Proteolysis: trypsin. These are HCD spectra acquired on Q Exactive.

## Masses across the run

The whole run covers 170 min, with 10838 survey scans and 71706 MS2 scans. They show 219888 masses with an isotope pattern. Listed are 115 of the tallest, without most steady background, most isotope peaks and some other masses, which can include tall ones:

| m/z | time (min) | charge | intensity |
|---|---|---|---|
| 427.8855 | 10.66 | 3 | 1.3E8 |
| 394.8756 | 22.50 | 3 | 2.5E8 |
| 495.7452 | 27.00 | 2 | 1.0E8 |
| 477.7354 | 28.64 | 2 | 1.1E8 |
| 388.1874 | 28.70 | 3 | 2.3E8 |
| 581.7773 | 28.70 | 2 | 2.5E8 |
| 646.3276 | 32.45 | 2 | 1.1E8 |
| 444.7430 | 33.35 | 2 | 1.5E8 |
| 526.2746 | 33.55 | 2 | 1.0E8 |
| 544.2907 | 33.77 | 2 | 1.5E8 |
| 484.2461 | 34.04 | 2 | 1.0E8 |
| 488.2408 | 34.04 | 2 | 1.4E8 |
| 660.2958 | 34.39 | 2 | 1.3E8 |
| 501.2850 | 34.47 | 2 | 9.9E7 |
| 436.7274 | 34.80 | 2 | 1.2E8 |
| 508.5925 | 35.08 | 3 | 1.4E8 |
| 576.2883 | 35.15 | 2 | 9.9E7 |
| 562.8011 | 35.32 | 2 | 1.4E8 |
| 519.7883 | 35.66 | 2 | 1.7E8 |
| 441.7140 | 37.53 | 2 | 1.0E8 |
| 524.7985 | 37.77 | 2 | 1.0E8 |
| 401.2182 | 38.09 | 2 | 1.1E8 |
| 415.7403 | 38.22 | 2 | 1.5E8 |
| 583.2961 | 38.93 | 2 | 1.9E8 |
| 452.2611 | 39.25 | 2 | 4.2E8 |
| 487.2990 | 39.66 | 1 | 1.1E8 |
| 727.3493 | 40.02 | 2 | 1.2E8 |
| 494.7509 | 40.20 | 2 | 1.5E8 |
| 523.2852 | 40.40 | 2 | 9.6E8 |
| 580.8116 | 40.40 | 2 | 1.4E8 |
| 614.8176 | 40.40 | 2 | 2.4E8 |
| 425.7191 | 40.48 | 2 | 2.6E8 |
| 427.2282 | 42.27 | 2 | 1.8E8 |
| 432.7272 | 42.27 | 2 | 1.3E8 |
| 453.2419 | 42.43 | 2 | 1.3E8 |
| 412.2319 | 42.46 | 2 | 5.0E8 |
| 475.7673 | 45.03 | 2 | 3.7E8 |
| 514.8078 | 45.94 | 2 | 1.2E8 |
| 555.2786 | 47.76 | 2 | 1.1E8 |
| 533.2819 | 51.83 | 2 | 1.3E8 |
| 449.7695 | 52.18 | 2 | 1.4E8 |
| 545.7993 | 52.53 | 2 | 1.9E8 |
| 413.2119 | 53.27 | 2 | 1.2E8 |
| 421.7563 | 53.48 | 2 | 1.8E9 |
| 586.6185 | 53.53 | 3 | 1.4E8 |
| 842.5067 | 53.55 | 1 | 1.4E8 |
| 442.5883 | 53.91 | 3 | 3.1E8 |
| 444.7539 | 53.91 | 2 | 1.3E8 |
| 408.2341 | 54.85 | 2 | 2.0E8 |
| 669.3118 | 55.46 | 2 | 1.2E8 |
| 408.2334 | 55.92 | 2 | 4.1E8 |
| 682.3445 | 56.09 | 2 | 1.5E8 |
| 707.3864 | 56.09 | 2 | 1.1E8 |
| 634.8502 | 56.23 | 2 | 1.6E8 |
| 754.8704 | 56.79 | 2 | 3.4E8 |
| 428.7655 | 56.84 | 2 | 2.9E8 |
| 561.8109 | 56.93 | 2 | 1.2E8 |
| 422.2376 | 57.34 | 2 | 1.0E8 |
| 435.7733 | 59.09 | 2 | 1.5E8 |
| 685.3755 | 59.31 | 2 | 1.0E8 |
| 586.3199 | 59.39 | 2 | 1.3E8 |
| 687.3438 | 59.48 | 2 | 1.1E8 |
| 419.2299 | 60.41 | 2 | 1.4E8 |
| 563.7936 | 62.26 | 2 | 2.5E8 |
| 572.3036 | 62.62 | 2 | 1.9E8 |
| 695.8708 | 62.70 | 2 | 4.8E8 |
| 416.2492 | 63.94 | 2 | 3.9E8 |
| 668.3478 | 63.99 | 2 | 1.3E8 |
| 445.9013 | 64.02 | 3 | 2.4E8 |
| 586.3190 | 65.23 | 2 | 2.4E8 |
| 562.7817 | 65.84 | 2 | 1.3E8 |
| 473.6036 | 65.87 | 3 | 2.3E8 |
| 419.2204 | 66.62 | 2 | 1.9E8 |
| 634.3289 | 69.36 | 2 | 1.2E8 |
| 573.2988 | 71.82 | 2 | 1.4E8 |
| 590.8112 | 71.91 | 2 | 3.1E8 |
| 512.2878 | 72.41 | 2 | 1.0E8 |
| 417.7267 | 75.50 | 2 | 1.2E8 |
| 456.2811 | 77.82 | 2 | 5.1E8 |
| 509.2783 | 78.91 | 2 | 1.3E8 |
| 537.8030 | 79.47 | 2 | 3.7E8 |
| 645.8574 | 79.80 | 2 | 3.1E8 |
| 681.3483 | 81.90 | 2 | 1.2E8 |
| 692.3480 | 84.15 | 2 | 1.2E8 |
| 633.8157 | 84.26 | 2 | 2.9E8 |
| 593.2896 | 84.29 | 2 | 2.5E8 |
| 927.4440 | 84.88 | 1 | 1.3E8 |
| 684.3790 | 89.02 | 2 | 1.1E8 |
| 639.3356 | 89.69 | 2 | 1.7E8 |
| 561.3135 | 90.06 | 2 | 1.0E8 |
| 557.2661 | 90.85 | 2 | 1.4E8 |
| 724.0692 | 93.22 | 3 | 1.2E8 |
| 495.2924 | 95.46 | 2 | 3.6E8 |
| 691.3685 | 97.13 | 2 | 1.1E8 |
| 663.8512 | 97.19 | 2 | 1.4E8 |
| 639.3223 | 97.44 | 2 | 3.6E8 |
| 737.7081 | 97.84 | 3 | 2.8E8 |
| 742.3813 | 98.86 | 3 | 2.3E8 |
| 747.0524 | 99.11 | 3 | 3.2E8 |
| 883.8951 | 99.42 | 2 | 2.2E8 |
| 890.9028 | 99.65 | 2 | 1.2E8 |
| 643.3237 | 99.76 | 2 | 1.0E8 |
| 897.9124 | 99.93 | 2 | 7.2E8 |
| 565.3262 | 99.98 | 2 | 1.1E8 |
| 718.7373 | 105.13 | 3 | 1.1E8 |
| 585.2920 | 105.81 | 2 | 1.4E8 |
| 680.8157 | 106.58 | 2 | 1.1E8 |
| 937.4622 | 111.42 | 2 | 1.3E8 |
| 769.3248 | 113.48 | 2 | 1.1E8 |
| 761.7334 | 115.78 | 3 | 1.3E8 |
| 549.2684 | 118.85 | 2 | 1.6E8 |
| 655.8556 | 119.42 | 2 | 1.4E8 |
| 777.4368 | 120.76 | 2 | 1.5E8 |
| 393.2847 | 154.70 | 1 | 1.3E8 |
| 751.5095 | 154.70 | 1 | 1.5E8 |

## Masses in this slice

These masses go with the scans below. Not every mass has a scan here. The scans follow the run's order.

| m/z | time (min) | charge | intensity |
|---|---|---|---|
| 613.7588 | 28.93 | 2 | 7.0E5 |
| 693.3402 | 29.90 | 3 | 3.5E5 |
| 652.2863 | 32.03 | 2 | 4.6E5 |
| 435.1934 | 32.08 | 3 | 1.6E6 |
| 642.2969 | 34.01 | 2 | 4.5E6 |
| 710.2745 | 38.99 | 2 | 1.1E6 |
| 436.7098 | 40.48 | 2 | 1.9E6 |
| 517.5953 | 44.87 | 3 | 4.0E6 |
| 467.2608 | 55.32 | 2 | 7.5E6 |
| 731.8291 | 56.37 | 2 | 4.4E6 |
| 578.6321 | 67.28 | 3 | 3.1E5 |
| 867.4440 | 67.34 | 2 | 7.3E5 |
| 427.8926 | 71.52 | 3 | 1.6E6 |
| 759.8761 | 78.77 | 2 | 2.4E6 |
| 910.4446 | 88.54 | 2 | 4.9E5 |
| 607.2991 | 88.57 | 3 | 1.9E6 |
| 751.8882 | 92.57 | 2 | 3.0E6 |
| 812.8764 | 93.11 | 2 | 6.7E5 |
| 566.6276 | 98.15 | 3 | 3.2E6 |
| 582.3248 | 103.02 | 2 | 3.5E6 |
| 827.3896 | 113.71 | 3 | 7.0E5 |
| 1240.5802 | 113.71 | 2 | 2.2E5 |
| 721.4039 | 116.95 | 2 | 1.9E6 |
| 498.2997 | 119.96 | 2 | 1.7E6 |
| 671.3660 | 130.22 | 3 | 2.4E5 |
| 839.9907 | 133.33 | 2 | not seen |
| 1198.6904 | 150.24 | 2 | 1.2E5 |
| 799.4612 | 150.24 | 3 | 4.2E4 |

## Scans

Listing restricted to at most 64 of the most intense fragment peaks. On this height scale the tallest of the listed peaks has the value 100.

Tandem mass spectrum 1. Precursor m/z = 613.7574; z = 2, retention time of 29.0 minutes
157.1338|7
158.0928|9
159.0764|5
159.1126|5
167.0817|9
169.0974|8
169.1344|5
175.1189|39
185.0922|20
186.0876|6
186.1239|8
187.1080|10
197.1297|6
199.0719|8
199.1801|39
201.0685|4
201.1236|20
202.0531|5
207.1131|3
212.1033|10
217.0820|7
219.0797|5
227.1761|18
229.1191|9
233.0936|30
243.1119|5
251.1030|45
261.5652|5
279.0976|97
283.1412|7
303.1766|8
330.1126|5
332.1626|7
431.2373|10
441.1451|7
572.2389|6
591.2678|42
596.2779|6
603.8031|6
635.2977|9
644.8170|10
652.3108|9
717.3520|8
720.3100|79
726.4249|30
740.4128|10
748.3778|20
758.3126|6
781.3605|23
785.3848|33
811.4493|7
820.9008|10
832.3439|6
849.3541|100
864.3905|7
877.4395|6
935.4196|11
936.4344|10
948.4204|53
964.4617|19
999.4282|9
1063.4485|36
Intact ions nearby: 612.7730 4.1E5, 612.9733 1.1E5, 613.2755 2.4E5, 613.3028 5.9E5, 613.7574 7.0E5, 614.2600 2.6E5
Proposed peptides:
1. YDVEEC[Carbamidomethyl]QQR (prob. 0.99)
Peak labels:
y1-NH3	158.0928
y1	175.1189
internal-VE-CO	201.1236
internal-VE	229.1191
a2	251.1030
b2	279.0976
y2	303.1766
y3	431.2373
y4	591.2678
y5	720.3100
y6	849.3541
y7	948.4204
y8	1063.4485

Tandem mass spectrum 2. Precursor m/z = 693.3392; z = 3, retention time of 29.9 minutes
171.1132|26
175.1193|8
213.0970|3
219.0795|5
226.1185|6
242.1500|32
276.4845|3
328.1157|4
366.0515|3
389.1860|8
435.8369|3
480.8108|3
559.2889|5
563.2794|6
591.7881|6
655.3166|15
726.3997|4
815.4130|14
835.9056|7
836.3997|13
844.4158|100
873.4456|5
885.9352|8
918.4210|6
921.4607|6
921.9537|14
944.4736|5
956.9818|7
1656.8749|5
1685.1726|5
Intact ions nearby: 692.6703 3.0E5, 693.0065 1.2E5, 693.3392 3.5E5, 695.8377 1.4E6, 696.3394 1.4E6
Proposed peptides: unidentified

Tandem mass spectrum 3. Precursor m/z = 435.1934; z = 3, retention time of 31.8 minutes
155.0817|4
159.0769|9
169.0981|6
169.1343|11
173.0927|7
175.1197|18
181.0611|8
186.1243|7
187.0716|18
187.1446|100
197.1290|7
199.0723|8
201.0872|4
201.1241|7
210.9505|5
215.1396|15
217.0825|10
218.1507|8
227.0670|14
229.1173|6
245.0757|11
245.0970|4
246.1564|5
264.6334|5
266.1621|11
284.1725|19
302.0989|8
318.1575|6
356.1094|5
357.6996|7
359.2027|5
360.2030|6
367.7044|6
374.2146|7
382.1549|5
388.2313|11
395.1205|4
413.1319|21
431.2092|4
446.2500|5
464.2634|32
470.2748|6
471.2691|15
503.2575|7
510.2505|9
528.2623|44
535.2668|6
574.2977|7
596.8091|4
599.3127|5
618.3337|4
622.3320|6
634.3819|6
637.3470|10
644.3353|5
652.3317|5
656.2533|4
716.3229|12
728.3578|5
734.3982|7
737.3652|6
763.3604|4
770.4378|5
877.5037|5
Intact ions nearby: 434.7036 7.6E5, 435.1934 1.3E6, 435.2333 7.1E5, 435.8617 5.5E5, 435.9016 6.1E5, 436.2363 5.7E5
Proposed peptides:
1. TIEDEGMPM[Oxidation]HK (prob. 0.99)
Peak labels:
a2	187.1446
b2-H2O	197.1290
b2	215.1396
y4^2	264.6334
y2-H2O	266.1621
y2	284.1725
internal-DEG	302.0989
internal-PM[Oxidation]H	382.1549
y3	431.2092
y4-CH4SO	464.2634
y4-H2O	510.2505
y4	528.2623
y6	716.3229

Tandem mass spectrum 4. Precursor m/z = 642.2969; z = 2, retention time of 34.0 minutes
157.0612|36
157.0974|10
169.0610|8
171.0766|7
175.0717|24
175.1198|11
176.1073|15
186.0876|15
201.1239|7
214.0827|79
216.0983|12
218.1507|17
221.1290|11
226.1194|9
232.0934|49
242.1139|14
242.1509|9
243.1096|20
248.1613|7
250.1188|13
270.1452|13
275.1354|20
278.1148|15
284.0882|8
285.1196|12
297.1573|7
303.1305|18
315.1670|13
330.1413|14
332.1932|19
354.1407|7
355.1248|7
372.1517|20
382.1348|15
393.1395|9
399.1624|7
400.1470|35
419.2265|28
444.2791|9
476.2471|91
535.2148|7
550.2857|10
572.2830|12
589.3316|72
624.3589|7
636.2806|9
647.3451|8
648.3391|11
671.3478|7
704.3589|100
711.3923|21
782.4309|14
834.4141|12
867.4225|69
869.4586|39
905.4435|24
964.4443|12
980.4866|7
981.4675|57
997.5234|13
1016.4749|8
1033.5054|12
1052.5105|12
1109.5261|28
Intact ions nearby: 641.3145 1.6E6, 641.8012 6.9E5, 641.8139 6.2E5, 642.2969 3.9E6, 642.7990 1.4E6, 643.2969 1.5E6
Proposed peptides:
1. SSGANYDLGSNAK (prob. 0.99)
Peak labels:
b2-H2O	157.0612
b2	175.0717
internal-AN	186.0876
y2-NH3	201.1239
b3-H2O	214.0827
internal-SGA	216.0983
y2	218.1507
b3	232.0934
internal-GAN	243.1096
internal-NY-CO	250.1188
a4	275.1354
internal-NY	278.1148
b4-H2O	285.1196
b4	303.1305
y3-NH3	315.1670
internal-SGAN	330.1413
y3	332.1932
internal-NYD	393.1395
b5-H2O	399.1624
b5-NH3	400.1470
y4	419.2265
y5	476.2471
y6	589.3316
y7	704.3589
y8	867.4225
y9-NH3	964.4443
y9	981.4675
y10	1052.5105
y11	1109.5261

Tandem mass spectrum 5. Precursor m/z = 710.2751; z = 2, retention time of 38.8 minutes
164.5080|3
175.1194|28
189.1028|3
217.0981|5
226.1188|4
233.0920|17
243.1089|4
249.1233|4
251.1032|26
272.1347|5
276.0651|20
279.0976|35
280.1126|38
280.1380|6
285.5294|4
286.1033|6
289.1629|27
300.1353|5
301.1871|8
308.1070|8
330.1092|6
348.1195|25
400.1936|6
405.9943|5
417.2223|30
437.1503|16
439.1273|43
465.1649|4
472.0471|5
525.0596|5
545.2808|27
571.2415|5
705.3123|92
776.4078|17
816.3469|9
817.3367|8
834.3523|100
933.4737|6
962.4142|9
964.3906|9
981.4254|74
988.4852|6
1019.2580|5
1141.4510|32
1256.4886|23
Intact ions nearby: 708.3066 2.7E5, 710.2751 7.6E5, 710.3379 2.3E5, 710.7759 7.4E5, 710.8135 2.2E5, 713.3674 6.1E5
Proposed peptides:
1. YDC[Carbamidomethyl]FEC[Carbamidomethyl]QQNR (prob. 0.99)
Peak labels:
y1	175.1194
internal-QN	243.1089
a2	251.1032
y2-NH3	272.1347
internal-DC[Carbamidomethyl]	276.0651
b2	279.0976
internal-C[Carbamidomethyl]F-CO	280.1126
y2	289.1629
internal-C[Carbamidomethyl]F	308.1070
y3-NH3	400.1936
y3	417.2223
internal-C[Carbamidomethyl]FE	437.1503
b3	439.1273
y4	545.2808
y5	705.3123
y6-H2O	816.3469
y6-NH3	817.3367
y6	834.3523
y7-NH3	964.3906
y7	981.4254
y8	1141.4510
y9	1256.4886

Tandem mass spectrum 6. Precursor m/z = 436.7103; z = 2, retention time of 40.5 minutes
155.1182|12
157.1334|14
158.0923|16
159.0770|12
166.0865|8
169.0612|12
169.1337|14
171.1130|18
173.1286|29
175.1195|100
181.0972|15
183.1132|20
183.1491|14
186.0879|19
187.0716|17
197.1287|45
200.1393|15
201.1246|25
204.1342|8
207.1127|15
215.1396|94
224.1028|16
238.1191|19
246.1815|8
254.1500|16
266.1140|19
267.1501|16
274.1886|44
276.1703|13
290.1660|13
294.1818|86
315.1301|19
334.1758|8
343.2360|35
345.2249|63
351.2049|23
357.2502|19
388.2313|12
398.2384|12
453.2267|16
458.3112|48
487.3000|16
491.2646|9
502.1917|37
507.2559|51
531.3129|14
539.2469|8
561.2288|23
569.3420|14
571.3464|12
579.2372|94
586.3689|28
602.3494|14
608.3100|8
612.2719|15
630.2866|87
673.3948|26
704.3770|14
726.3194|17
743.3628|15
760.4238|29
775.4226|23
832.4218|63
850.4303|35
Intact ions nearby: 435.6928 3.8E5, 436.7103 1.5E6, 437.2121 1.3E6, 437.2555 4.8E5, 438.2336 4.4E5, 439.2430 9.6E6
Proposed peptides:
1. EIAQDFK with a sodium ion in place of a proton (+21.982 Da); the site is not settled (prob. 0.90)
Peak labels:
a2	215.1396
y2-H2O	276.1703
y2	294.1818
b5-H2O	561.2288
b5	579.2372
y5-H2O	612.2719
y5	630.2866
b6	726.3194
y6	743.3628

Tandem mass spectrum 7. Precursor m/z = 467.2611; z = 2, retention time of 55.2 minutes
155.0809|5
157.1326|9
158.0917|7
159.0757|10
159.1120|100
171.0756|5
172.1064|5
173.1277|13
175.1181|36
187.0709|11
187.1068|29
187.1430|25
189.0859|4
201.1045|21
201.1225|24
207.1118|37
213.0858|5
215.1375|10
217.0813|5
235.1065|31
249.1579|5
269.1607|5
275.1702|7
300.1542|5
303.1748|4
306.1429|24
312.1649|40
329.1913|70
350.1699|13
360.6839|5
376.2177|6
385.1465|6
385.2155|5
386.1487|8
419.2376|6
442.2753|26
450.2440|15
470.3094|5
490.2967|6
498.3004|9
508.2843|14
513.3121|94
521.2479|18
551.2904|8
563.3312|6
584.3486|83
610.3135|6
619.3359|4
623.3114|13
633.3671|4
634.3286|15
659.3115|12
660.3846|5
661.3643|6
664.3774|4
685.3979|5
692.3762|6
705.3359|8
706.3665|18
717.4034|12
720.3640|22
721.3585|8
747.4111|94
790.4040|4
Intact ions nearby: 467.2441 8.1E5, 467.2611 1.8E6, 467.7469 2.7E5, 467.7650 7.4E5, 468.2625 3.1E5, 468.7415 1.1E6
Proposed peptides:
1. SVYAAIPGR (prob. 0.99)
Peak labels:
internal-PG	155.0809
y1-NH3	158.0917
a2	159.1120
y1	175.1181
b2	187.1068
internal-YA-CO	207.1118
internal-YA	235.1065
internal-YAA	306.1429
y3-NH3	312.1649
y3	329.1913
b3	350.1699
y4	442.2753
y5	513.3121
y6	584.3486
y7	747.4111

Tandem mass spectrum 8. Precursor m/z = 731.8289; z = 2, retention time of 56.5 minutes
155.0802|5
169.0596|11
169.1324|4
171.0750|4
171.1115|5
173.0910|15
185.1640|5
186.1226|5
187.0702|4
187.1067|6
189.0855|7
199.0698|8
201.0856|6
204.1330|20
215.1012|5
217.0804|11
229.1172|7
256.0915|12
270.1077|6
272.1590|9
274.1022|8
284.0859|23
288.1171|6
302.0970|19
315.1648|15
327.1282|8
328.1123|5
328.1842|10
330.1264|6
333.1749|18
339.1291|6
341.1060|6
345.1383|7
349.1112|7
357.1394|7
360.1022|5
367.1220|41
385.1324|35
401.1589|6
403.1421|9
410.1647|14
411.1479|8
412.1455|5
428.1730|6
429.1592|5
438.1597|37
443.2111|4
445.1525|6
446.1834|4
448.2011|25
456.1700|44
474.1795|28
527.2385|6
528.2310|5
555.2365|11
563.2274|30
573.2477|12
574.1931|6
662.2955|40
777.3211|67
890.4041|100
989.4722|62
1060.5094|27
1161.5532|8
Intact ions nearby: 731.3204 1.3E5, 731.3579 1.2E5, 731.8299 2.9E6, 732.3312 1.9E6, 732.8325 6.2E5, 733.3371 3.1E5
Proposed peptides: unassigned

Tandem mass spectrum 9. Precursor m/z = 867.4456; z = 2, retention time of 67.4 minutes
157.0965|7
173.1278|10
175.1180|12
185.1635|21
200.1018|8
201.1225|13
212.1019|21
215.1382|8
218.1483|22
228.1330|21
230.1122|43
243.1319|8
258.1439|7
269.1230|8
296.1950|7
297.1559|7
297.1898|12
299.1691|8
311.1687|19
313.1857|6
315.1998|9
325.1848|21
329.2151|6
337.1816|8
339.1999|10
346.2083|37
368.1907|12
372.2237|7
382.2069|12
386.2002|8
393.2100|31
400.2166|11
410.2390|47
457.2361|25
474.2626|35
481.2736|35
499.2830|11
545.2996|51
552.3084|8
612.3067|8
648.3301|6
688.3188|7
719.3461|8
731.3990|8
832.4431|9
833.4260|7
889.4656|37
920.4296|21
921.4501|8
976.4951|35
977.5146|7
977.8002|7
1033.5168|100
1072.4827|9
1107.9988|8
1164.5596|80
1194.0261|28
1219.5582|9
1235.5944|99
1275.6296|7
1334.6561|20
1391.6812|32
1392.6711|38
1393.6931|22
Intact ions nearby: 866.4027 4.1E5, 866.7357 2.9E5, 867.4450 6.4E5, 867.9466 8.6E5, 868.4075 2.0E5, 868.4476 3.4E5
Proposed peptides:
1. AASIGVAMGSGTSVAQGAAK (prob. 0.99)
Peak labels:
internal-GV	157.0965
internal-AQ	200.1018
y2-NH3	201.1225
b3-H2O	212.1019
y2	218.1483
internal-GVA	228.1330
b3	230.1122
internal-SIG	258.1439
internal-VAQ	299.1691
b4-H2O	325.1848
y4	346.2083
a5	372.2237
b5-H2O	382.2069
internal-SVAQ	386.2002
b5	400.2166
y5-NH3	457.2361
y5	474.2626
b6-H2O	481.2736
b6	499.2830
y6	545.2996
b7-H2O	552.3084
y8	731.3990
y9	832.4431
y10	889.4656
y11	976.4951
y12	1033.5168
y13	1164.5596
y14	1235.5944
y15	1334.6561
y16	1391.6812

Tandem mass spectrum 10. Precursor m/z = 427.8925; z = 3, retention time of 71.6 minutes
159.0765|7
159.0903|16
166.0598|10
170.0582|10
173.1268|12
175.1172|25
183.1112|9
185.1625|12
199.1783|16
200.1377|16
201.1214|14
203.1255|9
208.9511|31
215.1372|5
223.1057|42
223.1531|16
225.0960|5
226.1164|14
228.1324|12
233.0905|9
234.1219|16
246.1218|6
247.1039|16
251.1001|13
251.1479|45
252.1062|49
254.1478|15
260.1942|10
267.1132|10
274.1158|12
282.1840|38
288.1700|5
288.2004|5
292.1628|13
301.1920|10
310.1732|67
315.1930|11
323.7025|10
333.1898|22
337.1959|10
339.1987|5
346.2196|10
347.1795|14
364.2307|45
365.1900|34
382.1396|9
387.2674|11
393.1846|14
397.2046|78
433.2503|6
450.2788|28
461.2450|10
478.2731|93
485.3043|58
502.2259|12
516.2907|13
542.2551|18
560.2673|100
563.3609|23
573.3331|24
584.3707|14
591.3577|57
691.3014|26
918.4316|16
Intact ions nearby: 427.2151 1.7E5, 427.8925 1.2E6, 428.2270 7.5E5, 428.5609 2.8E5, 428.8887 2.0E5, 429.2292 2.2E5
Proposed peptides:
1. LLHNIMYSYK (prob. 0.90)
2. LHLNIMYSYK (prob. 0.10)
The order of two neighbouring residues is in doubt.
Peak labels, assuming the first:
a2	199.1783
y2-H2O	292.1628
y2	310.1732
b3-H2O	346.2196
b3	364.2307
internal-LHN	365.1900
internal-MYS	382.1396
y3	397.2046
a4	450.2788
b4-NH3	461.2450
b4	478.2731
y4-H2O	542.2551
y4	560.2673
a5	563.3609
b5	591.3577
y5	691.3014
y7	918.4316

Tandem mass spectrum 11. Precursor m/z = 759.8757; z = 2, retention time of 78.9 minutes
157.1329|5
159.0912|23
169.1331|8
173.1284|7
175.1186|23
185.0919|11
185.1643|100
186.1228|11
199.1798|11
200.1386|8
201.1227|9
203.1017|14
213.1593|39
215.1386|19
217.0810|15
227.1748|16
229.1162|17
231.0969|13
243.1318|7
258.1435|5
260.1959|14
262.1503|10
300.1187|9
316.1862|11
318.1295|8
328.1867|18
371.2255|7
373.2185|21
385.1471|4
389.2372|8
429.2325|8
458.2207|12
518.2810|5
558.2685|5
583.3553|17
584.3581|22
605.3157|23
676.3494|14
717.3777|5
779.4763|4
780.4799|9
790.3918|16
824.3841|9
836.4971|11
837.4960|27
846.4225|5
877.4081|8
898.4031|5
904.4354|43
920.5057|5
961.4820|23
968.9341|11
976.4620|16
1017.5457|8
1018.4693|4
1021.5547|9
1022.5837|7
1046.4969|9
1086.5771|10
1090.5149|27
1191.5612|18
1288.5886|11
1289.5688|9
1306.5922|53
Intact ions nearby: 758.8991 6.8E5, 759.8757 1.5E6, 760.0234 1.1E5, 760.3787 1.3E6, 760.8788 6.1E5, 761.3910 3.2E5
Proposed peptides:
1. VIDTWNNASEELK (prob. 0.99)
Peak labels:
immonium W	159.0912
a2	185.1643
internal-ID-CO	201.1227
b2	213.1593
internal-EL-CO	215.1386
internal-DT	217.0810
internal-ID	229.1162
internal-EL	243.1318
y2	260.1959
b3	328.1867
y3-H2O	371.2255
y3	389.2372
b4	429.2325
y4	518.2810
y5	605.3157
y6	676.3494
y7	790.3918
y8	904.4354
y9	1090.5149
y10	1191.5612
y11-H2O	1288.5886
y11-NH3	1289.5688
y11	1306.5922

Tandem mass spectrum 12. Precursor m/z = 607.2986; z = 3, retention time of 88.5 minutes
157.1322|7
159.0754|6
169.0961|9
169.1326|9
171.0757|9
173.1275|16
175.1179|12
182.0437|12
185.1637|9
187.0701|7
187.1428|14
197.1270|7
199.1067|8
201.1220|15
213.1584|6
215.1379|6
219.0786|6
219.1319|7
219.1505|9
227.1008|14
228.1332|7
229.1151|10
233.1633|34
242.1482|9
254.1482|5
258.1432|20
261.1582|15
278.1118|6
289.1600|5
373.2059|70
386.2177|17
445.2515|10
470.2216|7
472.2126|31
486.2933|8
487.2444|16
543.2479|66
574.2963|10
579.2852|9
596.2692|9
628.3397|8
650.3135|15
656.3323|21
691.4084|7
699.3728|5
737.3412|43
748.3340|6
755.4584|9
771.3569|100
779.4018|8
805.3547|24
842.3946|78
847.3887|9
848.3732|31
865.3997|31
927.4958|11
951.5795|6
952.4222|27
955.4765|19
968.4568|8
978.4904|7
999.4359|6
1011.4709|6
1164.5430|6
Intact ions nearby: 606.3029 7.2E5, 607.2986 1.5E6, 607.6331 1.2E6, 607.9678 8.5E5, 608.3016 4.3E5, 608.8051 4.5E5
Proposed peptides:
1. RAEDAIDALQSYNPEK (prob. 0.99)
Peak labels:
internal-DA-CO	159.0754
internal-DA	187.0701
internal-PE-CO	199.1067
internal-ID-CO	201.1220
internal-PE	227.1008
internal-ID	229.1151
internal-LQ	242.1482
y2-H2O	258.1432
internal-YN	278.1118
y3	373.2059
y4-NH3	470.2216
b4	472.2126
y4	487.2444
b5	543.2479
a6	628.3397
y5	650.3135
b6	656.3323
y6	737.3412
b7	771.3569
b8	842.3946
y7-H2O	847.3887
y7-NH3	848.3732
y7	865.3997
b9	955.4765
y8	978.4904
y10	1164.5430

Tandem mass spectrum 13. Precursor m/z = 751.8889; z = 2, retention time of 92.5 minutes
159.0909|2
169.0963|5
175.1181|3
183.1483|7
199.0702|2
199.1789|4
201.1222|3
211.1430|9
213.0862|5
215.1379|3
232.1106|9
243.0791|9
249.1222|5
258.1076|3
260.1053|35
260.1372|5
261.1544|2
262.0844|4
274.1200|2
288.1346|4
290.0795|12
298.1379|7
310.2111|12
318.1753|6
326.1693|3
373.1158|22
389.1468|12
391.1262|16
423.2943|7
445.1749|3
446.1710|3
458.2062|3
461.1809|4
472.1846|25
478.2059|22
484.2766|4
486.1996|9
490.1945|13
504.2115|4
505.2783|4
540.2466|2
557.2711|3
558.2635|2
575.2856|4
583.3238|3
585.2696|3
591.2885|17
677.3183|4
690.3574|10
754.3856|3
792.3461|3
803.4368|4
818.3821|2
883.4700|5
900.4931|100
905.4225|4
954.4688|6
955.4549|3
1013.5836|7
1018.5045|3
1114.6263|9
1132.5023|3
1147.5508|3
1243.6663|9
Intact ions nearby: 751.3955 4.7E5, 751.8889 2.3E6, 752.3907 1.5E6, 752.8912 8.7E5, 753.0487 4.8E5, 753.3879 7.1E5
Proposed peptides:
1. VC[Carbamidomethyl]ETIPIVLC[Carbamidomethyl]GNK (prob. 0.99)
Peak labels:
internal-IP-CO	183.1483
internal-IP	211.1430
internal-TI	215.1379
a2	232.1106
b2	260.1053
y2	261.1544
internal-C[Carbamidomethyl]E-CO	262.0844
internal-LC[Carbamidomethyl]	274.1200
internal-C[Carbamidomethyl]E	290.0795
internal-PIV	310.2111
y3	318.1753
internal-C[Carbamidomethyl]ET-H2O	373.1158
b3	389.1468
internal-C[Carbamidomethyl]ET	391.1262
internal-IPIV	423.2943
y4-NH3	461.1809
b4-H2O	472.1846
y4	478.2059
b4	490.1945
internal-C[Carbamidomethyl]ETI	504.2115
internal-PIVLC[Carbamidomethyl]	583.3238
b5-H2O	585.2696
y5	591.2885
y6	690.3574
y7	803.4368
y8-NH3	883.4700
y8	900.4931
y9	1013.5836
y10	1114.6263
y11	1243.6663

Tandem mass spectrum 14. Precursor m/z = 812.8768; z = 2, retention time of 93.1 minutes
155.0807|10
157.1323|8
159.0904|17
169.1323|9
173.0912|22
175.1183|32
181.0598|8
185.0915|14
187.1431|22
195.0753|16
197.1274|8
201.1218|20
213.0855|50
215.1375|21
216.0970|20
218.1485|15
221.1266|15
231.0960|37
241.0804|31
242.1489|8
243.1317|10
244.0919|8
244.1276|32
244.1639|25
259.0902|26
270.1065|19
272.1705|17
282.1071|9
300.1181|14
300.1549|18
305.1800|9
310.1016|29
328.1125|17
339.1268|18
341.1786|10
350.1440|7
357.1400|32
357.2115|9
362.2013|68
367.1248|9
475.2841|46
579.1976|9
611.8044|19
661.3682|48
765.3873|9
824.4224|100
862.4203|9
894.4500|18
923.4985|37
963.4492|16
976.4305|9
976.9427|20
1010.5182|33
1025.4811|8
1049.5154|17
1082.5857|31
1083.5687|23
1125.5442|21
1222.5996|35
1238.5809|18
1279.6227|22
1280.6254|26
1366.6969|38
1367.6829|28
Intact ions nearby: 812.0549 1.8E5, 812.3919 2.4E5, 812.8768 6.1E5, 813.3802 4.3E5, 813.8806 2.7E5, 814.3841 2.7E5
Proposed peptides:
1. EESGPDSVYWLGSAK (prob. 0.99)
Peak labels:
internal-GP	155.0807
immonium W	159.0904
internal-PD-CO	185.0915
y2-NH3	201.1218
internal-PD	213.0855
internal-GSA	216.0970
y2	218.1485
a2	231.0960
b2-H2O	241.0804
b2	259.0902
internal-GPD	270.1065
internal-PDS-H2O	282.1071
internal-PDS	300.1181
y3	305.1800
b3-H2O	328.1125
internal-SGPD	357.1400
y4	362.2013
y5	475.2841
y11^2	611.8044
y6	661.3682
y7	824.4224
y8	923.4985
y9	1010.5182
y10	1125.5442
y11	1222.5996
y12	1279.6227
y12 isotope	1280.6254

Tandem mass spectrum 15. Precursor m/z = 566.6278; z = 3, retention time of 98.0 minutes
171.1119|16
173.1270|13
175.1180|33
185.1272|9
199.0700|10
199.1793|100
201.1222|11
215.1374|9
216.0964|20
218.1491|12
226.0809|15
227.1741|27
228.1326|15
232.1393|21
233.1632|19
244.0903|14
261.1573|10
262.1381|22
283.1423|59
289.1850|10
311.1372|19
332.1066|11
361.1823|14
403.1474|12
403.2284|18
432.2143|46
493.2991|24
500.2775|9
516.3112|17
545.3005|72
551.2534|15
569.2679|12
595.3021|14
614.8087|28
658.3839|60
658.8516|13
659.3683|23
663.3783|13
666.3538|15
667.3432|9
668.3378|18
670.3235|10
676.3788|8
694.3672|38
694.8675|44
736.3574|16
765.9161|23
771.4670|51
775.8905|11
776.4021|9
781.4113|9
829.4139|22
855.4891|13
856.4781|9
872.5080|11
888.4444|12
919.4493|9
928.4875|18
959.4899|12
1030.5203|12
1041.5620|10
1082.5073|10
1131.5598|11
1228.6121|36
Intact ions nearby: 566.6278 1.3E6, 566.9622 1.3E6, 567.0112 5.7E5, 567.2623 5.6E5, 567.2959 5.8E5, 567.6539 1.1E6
Proposed peptides: no confident match

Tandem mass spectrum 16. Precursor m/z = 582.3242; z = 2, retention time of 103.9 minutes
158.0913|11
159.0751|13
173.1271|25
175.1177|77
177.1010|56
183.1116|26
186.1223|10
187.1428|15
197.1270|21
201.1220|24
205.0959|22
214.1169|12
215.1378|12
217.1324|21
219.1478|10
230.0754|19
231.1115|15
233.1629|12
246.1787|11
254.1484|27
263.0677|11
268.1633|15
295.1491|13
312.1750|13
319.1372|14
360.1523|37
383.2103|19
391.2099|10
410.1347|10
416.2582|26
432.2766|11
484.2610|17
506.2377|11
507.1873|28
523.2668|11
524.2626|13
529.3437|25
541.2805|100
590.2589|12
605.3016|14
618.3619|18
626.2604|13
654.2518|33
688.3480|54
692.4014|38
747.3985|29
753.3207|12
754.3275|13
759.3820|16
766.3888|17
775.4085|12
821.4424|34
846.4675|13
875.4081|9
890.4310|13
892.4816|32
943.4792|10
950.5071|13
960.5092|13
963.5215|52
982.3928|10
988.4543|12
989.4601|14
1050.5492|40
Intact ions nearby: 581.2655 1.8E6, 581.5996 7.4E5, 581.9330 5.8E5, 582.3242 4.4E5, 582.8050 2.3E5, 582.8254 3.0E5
Proposed peptides:
1. ISAAEYLGALR (prob. 0.99)
Peak labels:
y1-NH3	158.0913
a2	173.1271
y1	175.1177
b2-H2O	183.1116
b2	201.1220
b3-H2O	254.1484
y4	416.2582
y5	529.3437
y6	692.4014
y7	821.4424
y8	892.4816
y9	963.5215
y10	1050.5492

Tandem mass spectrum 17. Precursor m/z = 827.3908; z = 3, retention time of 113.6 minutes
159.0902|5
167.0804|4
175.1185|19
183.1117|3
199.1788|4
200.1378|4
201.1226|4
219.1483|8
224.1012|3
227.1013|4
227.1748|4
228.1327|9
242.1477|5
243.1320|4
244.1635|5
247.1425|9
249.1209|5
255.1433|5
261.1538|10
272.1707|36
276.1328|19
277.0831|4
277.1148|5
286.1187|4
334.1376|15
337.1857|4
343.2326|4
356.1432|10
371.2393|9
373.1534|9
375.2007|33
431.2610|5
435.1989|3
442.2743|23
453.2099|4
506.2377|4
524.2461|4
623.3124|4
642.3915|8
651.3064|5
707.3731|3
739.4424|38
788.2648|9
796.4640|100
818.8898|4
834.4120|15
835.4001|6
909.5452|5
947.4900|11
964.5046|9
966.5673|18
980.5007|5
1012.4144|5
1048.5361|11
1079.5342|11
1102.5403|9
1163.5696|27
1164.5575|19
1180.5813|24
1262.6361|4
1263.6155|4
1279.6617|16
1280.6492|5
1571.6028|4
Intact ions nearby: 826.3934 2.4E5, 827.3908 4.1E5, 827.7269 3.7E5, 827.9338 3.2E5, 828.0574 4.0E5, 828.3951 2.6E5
Proposed peptides:
1. FDGFAVAGC[Carbamidomethyl]SPEEM[Oxidation]GIGPSIAVPR (prob. 0.90)
Peak labels:
y1	175.1185
internal-VAG	228.1327
internal-AVA	242.1477
y2-NH3	255.1433
y2	272.1707
internal-GFA	276.1328
internal-PEE	356.1432
y3	371.2393
internal-GFAV	375.2007
y4	442.2743
y6	642.3915
y7	739.4424
y8	796.4640
y9	909.5452
y10	966.5673
b10	1012.4144
b15	1571.6028

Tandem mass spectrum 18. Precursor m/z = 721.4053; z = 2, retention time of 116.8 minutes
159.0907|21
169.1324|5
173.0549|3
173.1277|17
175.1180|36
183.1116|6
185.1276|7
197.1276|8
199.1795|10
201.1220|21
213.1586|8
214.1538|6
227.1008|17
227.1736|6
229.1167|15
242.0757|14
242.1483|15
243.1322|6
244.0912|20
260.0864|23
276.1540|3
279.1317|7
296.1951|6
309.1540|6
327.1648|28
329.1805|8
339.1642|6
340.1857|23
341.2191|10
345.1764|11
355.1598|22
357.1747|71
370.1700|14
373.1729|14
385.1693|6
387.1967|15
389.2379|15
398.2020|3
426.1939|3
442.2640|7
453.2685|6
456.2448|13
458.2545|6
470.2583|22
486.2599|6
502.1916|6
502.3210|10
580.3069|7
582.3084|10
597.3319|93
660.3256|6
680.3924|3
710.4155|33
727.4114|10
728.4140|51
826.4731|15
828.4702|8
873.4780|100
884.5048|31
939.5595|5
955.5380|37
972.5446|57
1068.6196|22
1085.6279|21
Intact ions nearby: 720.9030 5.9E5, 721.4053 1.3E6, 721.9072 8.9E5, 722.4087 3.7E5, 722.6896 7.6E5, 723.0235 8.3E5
Proposed peptides:
1. LDQLVYIPLPDR (prob. 0.99)
Peak labels:
y1	175.1180
a2	201.1220
internal-LV	213.1586
internal-QL-CO	214.1538
b2	229.1167
internal-QL	242.1483
internal-DQ	244.0912
a3	329.1805
b3-H2O	339.1642
internal-QLV	341.2191
b3	357.1747
y3-NH3	370.1700
y3	387.1967
a4	442.2640
internal-DQLV	456.2448
b4	470.2583
y5-NH3	580.3069
y5	597.3319
y6	710.4155
y7	873.4780
y8	972.5446
y9	1085.6279

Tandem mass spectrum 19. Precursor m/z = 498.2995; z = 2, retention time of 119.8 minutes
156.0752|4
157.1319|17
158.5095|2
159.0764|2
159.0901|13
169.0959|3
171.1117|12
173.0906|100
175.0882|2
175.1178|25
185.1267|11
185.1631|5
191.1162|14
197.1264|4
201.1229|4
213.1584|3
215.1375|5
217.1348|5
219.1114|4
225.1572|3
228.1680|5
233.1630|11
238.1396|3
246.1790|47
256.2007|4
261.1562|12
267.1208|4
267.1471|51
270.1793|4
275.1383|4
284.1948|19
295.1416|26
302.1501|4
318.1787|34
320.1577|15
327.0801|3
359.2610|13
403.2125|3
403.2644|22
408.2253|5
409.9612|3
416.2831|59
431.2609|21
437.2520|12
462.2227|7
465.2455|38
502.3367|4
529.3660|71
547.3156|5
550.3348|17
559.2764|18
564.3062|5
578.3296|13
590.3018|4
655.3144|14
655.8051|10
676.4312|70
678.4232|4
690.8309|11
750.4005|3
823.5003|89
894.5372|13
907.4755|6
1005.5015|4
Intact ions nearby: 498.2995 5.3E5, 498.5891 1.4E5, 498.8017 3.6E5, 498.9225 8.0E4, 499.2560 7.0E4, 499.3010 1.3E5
Proposed peptides:
1. TAFFLGIVK (prob. 0.99)
Peak labels:
internal-LG	171.1117
b2	173.0906
internal-IV-CO	185.1631
internal-AF-CO	191.1162
internal-IV	213.1584
internal-AF	219.1114
y2-H2O	228.1680
internal-FL-CO	233.1630
y2	246.1790
internal-FL	261.1562
internal-FF-CO	267.1471
internal-GIV	270.1793
internal-LGI	284.1948
internal-FF	295.1416
b3-H2O	302.1501
internal-FLG	318.1787
b3	320.1577
y3	359.2610
internal-FFL	408.2253
y4	416.2831
internal-FLGI	431.2609
internal-FFLG	465.2455
y5	529.3660
y6	676.4312
y7	823.5003
y8	894.5372

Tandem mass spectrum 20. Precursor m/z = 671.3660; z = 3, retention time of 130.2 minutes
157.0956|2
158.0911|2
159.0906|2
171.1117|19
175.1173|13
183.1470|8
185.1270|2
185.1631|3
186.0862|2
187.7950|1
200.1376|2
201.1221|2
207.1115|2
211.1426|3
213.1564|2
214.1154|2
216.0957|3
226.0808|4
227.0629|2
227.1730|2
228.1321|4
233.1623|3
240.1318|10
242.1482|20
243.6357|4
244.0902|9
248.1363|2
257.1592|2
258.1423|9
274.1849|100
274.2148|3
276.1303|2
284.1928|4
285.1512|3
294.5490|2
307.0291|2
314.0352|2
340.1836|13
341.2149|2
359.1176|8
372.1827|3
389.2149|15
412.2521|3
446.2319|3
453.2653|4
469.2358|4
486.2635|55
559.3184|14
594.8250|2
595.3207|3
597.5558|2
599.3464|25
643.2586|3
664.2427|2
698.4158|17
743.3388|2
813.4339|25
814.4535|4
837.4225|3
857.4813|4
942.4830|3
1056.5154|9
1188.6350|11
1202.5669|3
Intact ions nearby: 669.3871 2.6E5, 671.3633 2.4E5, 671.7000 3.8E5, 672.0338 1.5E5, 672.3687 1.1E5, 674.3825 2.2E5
Proposed peptides:
1. AVIQFIQGVNEDVIPDVR (prob. 0.99)
Peak labels:
internal-GV	157.0956
y1-NH3	158.0911
b2	171.1117
y1	175.1173
internal-IP-CO	183.1470
internal-VI-CO	185.1631
internal-QG	186.0862
internal-IP	211.1426
internal-VI	213.1564
internal-VN	214.1154
internal-NE-CO	216.0957
internal-NE-H2O	226.0808
internal-IQ	242.1482
y4^2	243.6357
internal-NE	244.0902
internal-QF-CO	248.1363
y2-NH3	257.1592
y2	274.1849
internal-QF	276.1303
b3	284.1928
internal-QGV	285.1512
internal-VIQ	341.2149
internal-NED	359.1176
y3-NH3	372.1827
y3	389.2149
b4	412.2521
y4-NH3	469.2358
y4	486.2635
b5	559.3184
y5	599.3464
y6	698.4158
y7	813.4339
b8	857.4813
y8	942.4830
y9	1056.5154

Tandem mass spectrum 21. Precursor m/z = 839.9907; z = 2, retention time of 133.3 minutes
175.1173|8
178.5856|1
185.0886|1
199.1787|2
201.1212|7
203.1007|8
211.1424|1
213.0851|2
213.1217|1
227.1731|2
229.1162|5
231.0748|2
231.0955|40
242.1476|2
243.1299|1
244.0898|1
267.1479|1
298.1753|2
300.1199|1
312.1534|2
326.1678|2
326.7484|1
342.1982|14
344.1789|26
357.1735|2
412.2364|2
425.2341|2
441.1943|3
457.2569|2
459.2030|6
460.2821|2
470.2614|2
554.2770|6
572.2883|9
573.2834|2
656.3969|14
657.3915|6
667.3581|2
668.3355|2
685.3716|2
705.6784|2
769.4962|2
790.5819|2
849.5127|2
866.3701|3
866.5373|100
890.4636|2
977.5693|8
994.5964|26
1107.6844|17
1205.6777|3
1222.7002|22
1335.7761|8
Proposed peptides: no confident match

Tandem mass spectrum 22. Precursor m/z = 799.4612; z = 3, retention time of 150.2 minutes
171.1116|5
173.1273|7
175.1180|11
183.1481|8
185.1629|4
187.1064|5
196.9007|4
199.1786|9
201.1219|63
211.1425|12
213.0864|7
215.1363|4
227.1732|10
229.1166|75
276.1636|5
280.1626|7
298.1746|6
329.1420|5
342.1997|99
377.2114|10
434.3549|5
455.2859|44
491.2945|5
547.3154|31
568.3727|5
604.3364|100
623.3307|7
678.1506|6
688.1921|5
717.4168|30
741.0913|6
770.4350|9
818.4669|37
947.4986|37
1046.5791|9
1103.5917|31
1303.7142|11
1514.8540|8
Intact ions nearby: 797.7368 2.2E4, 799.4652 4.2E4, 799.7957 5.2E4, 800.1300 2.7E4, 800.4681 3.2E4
Proposed peptides: unknown

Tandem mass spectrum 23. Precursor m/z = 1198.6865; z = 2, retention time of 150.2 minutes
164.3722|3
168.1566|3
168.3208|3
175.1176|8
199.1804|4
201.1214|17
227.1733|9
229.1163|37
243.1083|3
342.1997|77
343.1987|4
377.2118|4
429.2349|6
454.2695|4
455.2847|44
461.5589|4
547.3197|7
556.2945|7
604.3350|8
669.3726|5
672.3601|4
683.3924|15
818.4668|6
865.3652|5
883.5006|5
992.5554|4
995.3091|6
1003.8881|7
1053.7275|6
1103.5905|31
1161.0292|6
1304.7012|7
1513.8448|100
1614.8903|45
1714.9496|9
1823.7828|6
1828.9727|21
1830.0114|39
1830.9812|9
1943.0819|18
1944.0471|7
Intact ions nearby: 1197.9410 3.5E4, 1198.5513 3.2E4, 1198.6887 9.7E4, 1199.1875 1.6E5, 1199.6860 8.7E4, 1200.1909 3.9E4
Proposed peptides: not identified

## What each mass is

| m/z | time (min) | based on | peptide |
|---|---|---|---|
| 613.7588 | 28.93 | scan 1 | YDVEEC[Carbamidomethyl]QQR |
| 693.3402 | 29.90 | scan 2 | not assigned |
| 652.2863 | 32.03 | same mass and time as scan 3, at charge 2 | TIEDEGMPM[Oxidation]HK |
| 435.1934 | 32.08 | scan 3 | TIEDEGMPM[Oxidation]HK |
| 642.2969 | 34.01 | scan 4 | SSGANYDLGSNAK |
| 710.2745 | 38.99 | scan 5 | YDC[Carbamidomethyl]FEC[Carbamidomethyl]QQNR |
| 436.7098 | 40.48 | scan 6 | EIAQDFK with a sodium ion in place of a proton (+21.982 Da) (unlocalised) |
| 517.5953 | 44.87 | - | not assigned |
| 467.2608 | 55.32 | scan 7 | SVYAAIPGR |
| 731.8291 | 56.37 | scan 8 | not assigned |
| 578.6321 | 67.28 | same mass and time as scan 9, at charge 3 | AASIGVAMGSGTSVAQGAAK |
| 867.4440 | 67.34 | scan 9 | AASIGVAMGSGTSVAQGAAK |
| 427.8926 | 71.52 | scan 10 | LLHNIMYSYK |
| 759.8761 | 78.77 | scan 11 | VIDTWNNASEELK |
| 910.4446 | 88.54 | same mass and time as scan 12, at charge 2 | RAEDAIDALQSYNPEK |
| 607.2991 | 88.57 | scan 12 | RAEDAIDALQSYNPEK |
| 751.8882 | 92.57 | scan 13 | VC[Carbamidomethyl]ETIPIVLC[Carbamidomethyl]GNK |
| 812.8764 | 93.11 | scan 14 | EESGPDSVYWLGSAK |
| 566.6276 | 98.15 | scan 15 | not assigned |
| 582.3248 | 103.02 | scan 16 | ISAAEYLGALR |
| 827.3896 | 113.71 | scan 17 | FDGFAVAGC[Carbamidomethyl]SPEEM[Oxidation]GIGPSIAVPR |
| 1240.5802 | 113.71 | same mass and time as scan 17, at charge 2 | FDGFAVAGC[Carbamidomethyl]SPEEM[Oxidation]GIGPSIAVPR |
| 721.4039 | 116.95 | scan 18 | LDQLVYIPLPDR |
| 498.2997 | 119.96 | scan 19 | TAFFLGIVK |
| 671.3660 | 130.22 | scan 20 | AVIQFIQGVNEDVIPDVR |
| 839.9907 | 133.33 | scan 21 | not assigned |
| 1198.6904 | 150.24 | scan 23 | not assigned |
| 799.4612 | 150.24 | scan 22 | not assigned |